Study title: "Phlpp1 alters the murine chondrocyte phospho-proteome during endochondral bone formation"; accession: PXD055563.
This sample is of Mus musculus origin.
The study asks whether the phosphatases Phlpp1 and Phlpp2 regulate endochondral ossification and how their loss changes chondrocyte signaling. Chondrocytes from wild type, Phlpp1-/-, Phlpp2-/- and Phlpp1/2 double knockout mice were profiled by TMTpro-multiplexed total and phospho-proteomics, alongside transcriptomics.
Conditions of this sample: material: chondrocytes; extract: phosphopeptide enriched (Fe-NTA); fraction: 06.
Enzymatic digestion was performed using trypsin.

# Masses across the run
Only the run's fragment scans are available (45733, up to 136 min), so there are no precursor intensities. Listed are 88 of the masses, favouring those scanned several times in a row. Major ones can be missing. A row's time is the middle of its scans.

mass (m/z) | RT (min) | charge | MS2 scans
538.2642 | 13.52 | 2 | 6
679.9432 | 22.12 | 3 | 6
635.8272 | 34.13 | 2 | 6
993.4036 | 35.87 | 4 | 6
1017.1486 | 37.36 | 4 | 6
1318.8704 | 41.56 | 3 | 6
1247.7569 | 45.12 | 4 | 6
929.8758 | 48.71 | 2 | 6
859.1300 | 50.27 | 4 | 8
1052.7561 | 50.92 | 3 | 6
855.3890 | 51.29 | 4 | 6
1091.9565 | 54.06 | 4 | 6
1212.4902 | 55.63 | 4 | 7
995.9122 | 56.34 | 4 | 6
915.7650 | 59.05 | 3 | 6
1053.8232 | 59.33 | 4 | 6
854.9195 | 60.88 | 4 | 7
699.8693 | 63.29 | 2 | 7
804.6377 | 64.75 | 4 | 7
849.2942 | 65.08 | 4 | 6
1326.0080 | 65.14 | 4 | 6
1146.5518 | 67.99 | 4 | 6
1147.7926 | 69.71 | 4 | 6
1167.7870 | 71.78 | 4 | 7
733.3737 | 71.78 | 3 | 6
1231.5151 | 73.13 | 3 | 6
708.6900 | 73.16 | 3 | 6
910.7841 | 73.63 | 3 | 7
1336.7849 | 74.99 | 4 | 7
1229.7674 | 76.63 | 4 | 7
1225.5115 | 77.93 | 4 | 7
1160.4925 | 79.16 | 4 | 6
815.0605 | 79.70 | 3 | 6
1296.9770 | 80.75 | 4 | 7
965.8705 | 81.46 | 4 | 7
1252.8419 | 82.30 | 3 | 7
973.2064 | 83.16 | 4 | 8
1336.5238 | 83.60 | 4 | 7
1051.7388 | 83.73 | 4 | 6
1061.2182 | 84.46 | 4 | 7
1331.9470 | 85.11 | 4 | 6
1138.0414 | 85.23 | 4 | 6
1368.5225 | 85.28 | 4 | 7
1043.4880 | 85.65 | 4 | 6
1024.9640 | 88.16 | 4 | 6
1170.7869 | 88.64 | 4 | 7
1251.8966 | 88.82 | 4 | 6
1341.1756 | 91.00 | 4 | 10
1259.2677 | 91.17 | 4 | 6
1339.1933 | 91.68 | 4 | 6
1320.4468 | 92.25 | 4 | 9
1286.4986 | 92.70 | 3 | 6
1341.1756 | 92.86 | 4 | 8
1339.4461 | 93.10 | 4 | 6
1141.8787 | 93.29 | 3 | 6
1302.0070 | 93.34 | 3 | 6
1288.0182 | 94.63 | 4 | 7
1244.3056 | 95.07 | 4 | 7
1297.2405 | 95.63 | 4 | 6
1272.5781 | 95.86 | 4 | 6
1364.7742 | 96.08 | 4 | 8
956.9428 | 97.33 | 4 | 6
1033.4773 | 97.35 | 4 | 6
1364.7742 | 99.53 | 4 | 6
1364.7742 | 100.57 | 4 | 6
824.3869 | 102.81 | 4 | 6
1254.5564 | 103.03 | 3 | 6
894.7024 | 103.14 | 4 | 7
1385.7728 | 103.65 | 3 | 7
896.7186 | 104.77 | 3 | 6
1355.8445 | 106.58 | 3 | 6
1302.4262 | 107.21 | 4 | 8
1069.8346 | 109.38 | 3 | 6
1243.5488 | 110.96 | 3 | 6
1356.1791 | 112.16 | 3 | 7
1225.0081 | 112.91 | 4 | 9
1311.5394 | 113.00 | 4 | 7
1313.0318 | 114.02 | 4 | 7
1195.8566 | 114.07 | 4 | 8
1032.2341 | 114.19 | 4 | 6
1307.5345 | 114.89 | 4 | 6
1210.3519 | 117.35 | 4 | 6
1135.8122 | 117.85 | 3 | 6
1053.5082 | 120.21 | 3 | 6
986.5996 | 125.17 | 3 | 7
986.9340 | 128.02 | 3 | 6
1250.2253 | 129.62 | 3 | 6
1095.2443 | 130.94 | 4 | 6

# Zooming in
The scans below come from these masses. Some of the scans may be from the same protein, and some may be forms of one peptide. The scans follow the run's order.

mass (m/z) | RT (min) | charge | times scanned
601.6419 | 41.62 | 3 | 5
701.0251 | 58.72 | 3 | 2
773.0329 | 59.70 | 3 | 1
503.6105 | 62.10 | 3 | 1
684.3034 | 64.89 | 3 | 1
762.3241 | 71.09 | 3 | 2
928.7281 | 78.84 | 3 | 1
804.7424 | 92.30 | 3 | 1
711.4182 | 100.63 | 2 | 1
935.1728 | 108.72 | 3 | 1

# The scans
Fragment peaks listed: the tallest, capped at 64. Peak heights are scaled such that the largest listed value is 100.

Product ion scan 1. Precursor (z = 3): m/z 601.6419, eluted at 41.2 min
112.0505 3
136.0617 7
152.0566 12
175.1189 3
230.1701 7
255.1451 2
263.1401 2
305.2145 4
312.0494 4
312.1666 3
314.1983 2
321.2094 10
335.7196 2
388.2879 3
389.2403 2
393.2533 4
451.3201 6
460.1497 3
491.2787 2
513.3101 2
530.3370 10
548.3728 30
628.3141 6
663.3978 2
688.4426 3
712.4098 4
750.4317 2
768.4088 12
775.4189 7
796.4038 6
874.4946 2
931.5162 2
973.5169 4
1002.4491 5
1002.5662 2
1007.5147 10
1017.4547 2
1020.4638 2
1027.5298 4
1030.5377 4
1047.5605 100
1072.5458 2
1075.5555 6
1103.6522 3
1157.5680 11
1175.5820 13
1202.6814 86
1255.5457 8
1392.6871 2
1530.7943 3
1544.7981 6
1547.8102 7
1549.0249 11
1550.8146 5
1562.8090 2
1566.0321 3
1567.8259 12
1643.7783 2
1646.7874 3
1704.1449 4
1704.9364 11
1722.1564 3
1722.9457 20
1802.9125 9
Peptide: (tmtpro)-RS(ph)PAPC(cam)SDPK(tmtpro) (99%)
Fragment ions: 305.2145 (cleaved tag) | 314.1983 (b3-H3PO4++) | 451.3201 (y1) | 530.3370 (b2-H3PO4) | 548.3728 (y2) | 628.3141 (b2) | 663.3978 (y3) | 750.4317 (y4) | 768.4088 (a4) | 796.4038 (b4) | 1007.5147 (y6) | 1157.5680 (b8-H3PO4) | 1255.5457 (b8) | 1802.9125 (parent)

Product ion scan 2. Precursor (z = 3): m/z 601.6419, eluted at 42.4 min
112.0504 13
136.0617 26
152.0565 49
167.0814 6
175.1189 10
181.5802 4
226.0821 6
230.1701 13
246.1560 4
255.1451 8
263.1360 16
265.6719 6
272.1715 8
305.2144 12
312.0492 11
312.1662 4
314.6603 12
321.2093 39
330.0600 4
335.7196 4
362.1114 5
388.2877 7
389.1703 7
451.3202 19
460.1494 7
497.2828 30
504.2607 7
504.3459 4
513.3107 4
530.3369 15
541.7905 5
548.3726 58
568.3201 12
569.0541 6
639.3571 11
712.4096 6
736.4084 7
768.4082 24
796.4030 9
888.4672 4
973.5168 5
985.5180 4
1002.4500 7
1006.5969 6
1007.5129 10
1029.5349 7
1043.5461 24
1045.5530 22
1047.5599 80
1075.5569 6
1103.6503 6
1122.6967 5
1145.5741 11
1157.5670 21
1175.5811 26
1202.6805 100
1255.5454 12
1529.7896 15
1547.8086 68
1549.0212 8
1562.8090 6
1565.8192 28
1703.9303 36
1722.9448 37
The same precursor as scan 1. Shared peaks include that scan's b4, b8, y1, y2 and y6.
Peptide: (tmtpro)-RS(ph)PAPC(cam)SDPK(tmtpro) (90%)
Fragment ions: 265.6719 (b2-H3PO4++) | 305.2144 (cleaved tag) | 314.6603 (b2++) | 451.3202 (y1) | 504.2607 (y6++) | 530.3369 (b2-H3PO4) | 548.3726 (y2) | 768.4082 (a4) | 796.4030 (b4) | 1007.5129 (y6) | 1157.5670 (b8-H3PO4) | 1255.5454 (b8)

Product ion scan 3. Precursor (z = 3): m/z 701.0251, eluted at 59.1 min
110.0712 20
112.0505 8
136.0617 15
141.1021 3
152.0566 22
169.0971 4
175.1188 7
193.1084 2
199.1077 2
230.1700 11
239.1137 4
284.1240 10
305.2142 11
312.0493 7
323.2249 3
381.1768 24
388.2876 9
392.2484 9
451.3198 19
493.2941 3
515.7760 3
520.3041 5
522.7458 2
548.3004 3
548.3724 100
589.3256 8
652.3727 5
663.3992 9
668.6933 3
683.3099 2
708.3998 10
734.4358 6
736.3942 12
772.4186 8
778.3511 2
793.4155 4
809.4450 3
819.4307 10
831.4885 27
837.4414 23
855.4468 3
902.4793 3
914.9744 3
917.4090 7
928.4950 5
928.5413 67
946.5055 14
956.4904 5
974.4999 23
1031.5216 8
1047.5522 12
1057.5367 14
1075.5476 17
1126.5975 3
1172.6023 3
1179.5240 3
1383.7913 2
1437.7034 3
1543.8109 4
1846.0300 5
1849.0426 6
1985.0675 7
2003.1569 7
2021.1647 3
Peptide: (tmtpro)-SQS(ph)FTHTPPADPK(tmtpro) (98%)
Fragment ions: 110.0712 (immonium H) | 141.1021 (internal PA-CO) | 169.0971 (internal PA) | 199.1077 (internal TP) | 239.1137 (internal TH) | 284.1240 (internal PAD) | 305.2142 (cleaved tag) | 381.1768 (internal PPAD) | 392.2484 (b1) | 451.3198 (y1) | 520.3041 (b2) | 548.3724 (y2) | 589.3256 (b3-H3PO4) | 663.3992 (y3) | 734.4358 (y4) | 736.3942 (b4-H3PO4) | 831.4885 (y5) | 837.4414 (b5-H3PO4) | 917.4090 (b5-H2O) | 928.5413 (y6) | 974.4999 (b6-H3PO4) | 1075.5476 (b7-H3PO4) | 1172.6023 (b8-H3PO4)

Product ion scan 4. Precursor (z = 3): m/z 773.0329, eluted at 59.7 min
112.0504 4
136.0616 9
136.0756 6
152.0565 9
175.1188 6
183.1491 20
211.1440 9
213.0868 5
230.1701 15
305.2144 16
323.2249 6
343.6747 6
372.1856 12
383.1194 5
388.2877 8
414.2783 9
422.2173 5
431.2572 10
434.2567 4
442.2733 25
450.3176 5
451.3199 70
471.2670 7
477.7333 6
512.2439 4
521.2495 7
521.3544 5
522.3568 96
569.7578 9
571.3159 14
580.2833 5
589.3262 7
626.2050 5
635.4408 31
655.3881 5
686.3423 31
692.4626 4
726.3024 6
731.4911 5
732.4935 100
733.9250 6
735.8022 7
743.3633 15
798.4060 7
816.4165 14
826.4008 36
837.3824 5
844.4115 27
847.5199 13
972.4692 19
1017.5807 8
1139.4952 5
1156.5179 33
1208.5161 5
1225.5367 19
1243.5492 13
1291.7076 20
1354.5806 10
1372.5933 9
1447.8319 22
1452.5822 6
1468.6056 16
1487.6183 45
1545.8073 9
Peptide: (tmtpro)-HEDGTQS(ph)DSEDPLAK(tmtpro) (95%)
Fragment ions: 183.1491 (internal PL-CO) | 211.1440 (internal PL) | 213.0868 (internal DP) | 305.2144 (cleaved tag) | 343.6747 (b3++) | 372.1856 (b4++) | 414.2783 (a1) | 442.2733 (b1) | 451.3199 (y1) | 477.7333 (b6-H2O++) | 521.2495 (b7-H3PO4++) | 522.3568 (y2) | 571.3159 (b2) | 635.4408 (y3) | 686.3423 (b3) | 732.4935 (y4) | 743.3633 (b4) | 816.4165 (a5) | 826.4008 (b5-H2O) | 844.4115 (b5) | 847.5199 (y5) | 972.4692 (b6) | 1156.5179 (b8-H3PO4) | 1243.5492 (b9-H3PO4) | 1372.5933 (b10-H3PO4) | 1487.6183 (b11-H3PO4)

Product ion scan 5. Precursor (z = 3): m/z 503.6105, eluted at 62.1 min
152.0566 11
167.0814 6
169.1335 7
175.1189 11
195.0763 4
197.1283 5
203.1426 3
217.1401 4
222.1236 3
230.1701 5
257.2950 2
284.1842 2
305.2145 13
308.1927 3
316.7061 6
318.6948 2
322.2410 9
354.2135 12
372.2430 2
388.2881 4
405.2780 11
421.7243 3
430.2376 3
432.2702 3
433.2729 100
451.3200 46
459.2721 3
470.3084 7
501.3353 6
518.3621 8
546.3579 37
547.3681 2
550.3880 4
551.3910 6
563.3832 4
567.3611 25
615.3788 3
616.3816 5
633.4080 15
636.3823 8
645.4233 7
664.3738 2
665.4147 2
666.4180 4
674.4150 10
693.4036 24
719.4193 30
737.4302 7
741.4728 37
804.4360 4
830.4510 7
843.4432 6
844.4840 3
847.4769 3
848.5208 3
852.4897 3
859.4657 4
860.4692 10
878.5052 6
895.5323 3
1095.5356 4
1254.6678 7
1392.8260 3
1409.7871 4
Peptide: (tmtpro)-QIQTS(ph)PVPVR (95%)
Fragment ions: 169.1335 (internal PV-CO) | 175.1189 (y1) | 197.1283 (internal PV) | 284.1842 (y5++) | 305.2145 (cleaved tag) | 318.6948 (y6-H3PO4++) | 354.2135 (y3-NH3) | 405.2780 (a1) | 433.2729 (b1) | 470.3084 (y4) | 518.3621 (a2) | 546.3579 (b2) | 567.3611 (y5) | 636.3823 (y6-H3PO4) | 674.4150 (b3) | 737.4302 (y7-H3PO4) | 844.4840 (b5-H3PO4)

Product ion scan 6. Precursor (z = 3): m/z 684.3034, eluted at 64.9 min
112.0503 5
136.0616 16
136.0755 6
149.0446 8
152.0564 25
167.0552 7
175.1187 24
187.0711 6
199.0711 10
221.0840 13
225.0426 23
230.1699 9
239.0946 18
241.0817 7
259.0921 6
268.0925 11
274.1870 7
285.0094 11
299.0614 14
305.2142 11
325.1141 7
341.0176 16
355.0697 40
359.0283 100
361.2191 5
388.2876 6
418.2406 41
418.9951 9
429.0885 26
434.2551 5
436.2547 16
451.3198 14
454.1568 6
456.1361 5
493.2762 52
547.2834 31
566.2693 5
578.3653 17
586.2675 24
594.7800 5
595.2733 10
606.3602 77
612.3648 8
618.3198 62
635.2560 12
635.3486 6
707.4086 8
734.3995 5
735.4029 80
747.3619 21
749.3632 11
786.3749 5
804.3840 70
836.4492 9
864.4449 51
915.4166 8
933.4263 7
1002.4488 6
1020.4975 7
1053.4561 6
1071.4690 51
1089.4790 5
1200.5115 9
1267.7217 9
Peptide: (tmtpro)-MGLEESS(ph)EGEAEGSVR (80%) / (tmtpro)-MGLEES(ph)SEGEAEGSVR (15%)
The site of the modification is ambiguous.
Fragment ions for the first candidate: 175.1187 (y1) | 187.0711 (internal EG) | 241.0817 (internal EE-H2O) | 259.0921 (internal EE) | 274.1870 (y2) | 305.2142 (cleaved tag) | 361.2191 (y3) | 418.2406 (y4) | 436.2547 (b1) | 493.2762 (b2) | 547.2834 (y5) | 578.3653 (a3) | 606.3602 (b3) | 618.3198 (y6) | 707.4086 (a4) | 735.4029 (b4) | 747.3619 (y7) | 786.3749 (y8-H2O) | 804.3840 (y8) | 836.4492 (a5) | 864.4449 (b5) | 915.4166 (y9-H2O) | 933.4263 (y9) | 1002.4488 (y10-H3PO4) | 1020.4975 (b7-H3PO4) | 1089.4790 (y11-H3PO4)

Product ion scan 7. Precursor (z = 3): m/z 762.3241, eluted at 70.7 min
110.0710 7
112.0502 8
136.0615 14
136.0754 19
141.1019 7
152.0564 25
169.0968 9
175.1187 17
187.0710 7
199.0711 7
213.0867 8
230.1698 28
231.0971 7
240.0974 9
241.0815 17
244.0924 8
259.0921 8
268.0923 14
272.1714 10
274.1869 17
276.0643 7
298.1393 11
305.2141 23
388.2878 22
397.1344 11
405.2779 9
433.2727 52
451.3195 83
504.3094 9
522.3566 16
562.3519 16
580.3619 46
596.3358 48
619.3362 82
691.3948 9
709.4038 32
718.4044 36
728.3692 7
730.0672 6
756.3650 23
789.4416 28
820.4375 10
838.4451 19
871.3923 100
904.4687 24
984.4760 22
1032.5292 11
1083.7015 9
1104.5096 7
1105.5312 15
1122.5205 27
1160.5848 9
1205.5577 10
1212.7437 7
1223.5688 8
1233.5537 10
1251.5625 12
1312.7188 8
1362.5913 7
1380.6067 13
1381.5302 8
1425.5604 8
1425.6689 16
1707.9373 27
Peptide: (tmtpro)-GAYC(cam)DLS(ph)S(ph)EEEEK(tmtpro) (99%)
Fragment ions: 136.0754 (immonium Y) | 231.0971 (internal EE-CO) | 241.0815 (internal EE-H2O) | 259.0921 (internal EE) | 276.0643 (internal C(cam)D) | 305.2141 (cleaved tag) | 405.2779 (a2) | 433.2727 (b2) | 451.3195 (y1) | 562.3519 (y2-H2O) | 580.3619 (y2) | 596.3358 (b3) | 691.3948 (y3-H2O) | 709.4038 (y3) | 728.3692 (a4) | 756.3650 (b4) | 820.4375 (y4-H2O) | 838.4451 (y4) | 871.3923 (b5) | 984.4760 (b6)

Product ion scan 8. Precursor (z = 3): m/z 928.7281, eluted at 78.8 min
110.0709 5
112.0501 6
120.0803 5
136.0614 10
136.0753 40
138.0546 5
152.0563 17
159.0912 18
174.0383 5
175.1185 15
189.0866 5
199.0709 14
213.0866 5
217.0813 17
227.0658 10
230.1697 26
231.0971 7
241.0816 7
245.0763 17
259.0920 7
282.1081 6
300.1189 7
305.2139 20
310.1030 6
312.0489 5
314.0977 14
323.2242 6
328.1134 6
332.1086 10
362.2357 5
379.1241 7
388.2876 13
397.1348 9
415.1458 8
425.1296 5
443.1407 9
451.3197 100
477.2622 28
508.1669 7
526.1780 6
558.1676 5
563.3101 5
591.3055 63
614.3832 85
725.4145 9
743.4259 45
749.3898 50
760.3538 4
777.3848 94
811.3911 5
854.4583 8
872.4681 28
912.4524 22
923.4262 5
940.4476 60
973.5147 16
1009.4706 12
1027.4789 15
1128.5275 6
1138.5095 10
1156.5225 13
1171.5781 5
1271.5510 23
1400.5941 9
Peptide: (tmtpro)-GDNWYSEDEDT(ph)DTEEYK(tmtpro) (98%)
Fragment ions: 136.0753 (immonium Y) | 159.0912 (immonium W) | 189.0866 (internal SE-CO) | 199.0709 (internal SE-H2O) | 213.0866 (internal TE-H2O) | 217.0813 (internal SE) | 227.0658 (internal ED-H2O) | 231.0971 (internal TE) | 241.0816 (internal EE-H2O) | 245.0763 (internal ED) | 259.0920 (internal EE) | 305.2139 (cleaved tag) | 314.0977 (internal SED-H2O) | 332.1086 (internal SED) | 362.2357 (b1) | 451.3197 (y1) | 477.2622 (b2) | 563.3101 (a3) | 591.3055 (b3) | 614.3832 (y2) | 725.4145 (y3-H2O) | 743.4259 (y3) | 749.3898 (a4) | 760.3538 (b4-NH3) | 777.3848 (b4) | 854.4583 (y4-H2O) | 872.4681 (y4) | 912.4524 (a5) | 923.4262 (b5-NH3) | 940.4476 (b5) | 973.5147 (y5) | 1009.4706 (b6-H2O) | 1027.4789 (b6) | 1128.5275 (a7) | 1138.5095 (b7-H2O) | 1156.5225 (b7) | 1171.5781 (y7-H3PO4) | 1271.5510 (b8) | 1400.5941 (b9)

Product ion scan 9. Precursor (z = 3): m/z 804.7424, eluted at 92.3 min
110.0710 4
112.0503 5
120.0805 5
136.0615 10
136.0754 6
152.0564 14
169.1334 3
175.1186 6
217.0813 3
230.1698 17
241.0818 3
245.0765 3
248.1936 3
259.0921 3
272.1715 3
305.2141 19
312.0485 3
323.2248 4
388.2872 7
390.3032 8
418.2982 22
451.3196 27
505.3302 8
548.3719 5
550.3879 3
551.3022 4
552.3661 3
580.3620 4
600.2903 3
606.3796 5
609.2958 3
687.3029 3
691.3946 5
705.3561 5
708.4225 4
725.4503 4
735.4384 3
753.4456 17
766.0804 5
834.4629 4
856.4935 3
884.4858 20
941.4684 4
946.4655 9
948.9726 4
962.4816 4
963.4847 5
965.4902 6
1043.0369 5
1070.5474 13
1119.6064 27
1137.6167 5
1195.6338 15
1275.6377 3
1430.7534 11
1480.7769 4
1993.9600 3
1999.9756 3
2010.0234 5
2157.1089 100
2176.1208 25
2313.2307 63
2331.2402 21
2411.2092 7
Peptide: (tmtpro)-LSTFMPVDERGS(ph)QEK(tmtpro) (99%)
Fragment ions: 120.0805 (immonium F) | 305.2141 (cleaved tag) | 390.3032 (a1) | 418.2982 (b1) | 451.3196 (y1) | 505.3302 (b2) | 580.3620 (y2) | 600.2903 (y7-H2O++) | 606.3796 (b3) | 609.2958 (y7++) | 691.3946 (y3-NH3) | 708.4225 (y3) | 725.4503 (a4) | 735.4384 (b4-H2O) | 753.4456 (b4) | 834.4629 (y5-H3PO4) | 856.4935 (a5) | 884.4858 (b5) | 948.9726 (y14-H3PO4++) | 1119.6064 (y7-H3PO4) | 1195.6338 (b8) | 1430.7534 (y10-H3PO4) | 1480.7769 (b10)

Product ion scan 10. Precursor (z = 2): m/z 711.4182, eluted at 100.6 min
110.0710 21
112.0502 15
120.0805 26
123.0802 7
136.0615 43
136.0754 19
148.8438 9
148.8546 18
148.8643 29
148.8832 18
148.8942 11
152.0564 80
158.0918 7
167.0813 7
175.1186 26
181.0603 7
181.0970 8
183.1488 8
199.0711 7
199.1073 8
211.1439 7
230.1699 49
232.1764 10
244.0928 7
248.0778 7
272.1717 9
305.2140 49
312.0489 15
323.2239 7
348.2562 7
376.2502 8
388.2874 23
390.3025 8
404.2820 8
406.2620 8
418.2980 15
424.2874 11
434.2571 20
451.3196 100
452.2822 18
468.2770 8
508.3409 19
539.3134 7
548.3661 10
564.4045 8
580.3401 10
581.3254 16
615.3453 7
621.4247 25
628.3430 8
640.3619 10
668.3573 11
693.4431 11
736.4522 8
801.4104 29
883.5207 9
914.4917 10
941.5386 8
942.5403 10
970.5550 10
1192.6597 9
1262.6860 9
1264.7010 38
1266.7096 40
Peptide: (tmtpro)-FSFDLGK(tmtpro) (99%)
Fragment ions: 120.0805 (immonium F) | 305.2140 (cleaved tag) | 424.2874 (a1) | 451.3196 (y1) | 452.2822 (b1) | 508.3409 (y2) | 539.3134 (b2) | 621.4247 (y3) | 736.4522 (y4) | 801.4104 (b4) | 883.5207 (y5) | 914.4917 (b5) | 970.5550 (y6)

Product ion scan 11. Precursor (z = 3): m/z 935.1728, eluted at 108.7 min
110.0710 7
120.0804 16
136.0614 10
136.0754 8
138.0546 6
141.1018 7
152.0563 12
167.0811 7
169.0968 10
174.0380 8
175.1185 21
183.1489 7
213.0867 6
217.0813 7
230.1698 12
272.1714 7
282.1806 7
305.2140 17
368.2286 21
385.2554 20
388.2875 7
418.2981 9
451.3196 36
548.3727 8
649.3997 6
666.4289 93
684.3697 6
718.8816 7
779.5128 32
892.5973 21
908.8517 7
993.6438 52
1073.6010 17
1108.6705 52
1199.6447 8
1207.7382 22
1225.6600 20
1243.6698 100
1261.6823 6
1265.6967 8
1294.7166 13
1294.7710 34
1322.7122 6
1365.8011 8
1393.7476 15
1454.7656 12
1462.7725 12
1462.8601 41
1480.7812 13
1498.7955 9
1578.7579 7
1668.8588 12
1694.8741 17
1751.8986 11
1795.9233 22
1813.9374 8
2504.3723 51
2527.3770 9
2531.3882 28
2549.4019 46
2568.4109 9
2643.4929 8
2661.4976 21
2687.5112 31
Peptide: (tmtpro)-ARPAAQSSTS(ph)PASVDTLLPALPLR (90%) / (tmtpro)-ARPAAQSST(ph)SPASVDTLLPALPLR (5%)
The site of the modification is ambiguous.
Fragment ions for the first candidate: 141.1018 (internal PA-CO) | 169.0968 (internal PA) | 175.1185 (y1) | 217.0813 (internal DT) | 282.1806 (internal LPA) | 305.2140 (cleaved tag) | 368.2286 (y3-NH3) | 385.2554 (y3) | 649.3997 (y6-NH3) | 666.4289 (y6) | 779.5128 (y7) | 892.5973 (y8) | 993.6438 (y9) | 1073.6010 (b8) | 1108.6705 (y10) | 1207.7382 (y11) | 1243.6698 (b10-H3PO4) | 1294.7710 (y12) | 1365.8011 (y13) | 1462.8601 (y14) | 1498.7955 (b13-H3PO4) | 1578.7579 (b13-H2O) | 1813.9374 (b16-H3PO4)

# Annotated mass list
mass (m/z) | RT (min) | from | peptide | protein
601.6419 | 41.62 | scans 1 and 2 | (tmtpro)-RS(ph)PAPC(cam)SDPK(tmtpro) | Hirip3
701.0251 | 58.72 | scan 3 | (tmtpro)-SQS(ph)FTHTPPADPK(tmtpro) | Cep170b
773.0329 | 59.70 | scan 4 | (tmtpro)-HEDGTQS(ph)DSEDPLAK(tmtpro) | Cep170b
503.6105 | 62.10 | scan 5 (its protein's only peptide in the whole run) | (tmtpro)-QIQTS(ph)PVPVR | Lats2 (rests on one peptide)
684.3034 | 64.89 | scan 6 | (tmtpro)-MGLEESS(ph)EGEAEGSVR (site uncertain) | Hirip3
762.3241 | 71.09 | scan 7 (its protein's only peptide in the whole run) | (tmtpro)-GAYC(cam)DLS(ph)S(ph)EEEEK(tmtpro) | Rnf113a2 (rests on one peptide)
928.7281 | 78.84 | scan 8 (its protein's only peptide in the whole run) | (tmtpro)-GDNWYSEDEDT(ph)DTEEYK(tmtpro) | Ric8b (rests on one peptide)
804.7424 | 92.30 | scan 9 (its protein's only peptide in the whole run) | (tmtpro)-LSTFMPVDERGS(ph)QEK(tmtpro) | Pcdh7 (rests on one peptide)
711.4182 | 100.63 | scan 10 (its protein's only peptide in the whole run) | (tmtpro)-FSFDLGK(tmtpro) | Fkbp4 (rests on one peptide)
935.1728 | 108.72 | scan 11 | (tmtpro)-ARPAAQSSTS(ph)PASVDTLLPALPLR (site uncertain) | Cep170b

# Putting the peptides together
- Scans 1, 2 and 6: 2 peptides of HIRA-interacting protein 3 (Hirip3, Q8BLH7). These scans cover residues 79-88 and 147-162 of its 601 residues.
- Scans 3, 4 and 11: 3 peptides of Centrosomal protein of 170 kDa protein B (Cep170b, Q80U49). These scans cover residues 354-368, 419-431 and 1524-1547 of its 1574 residues.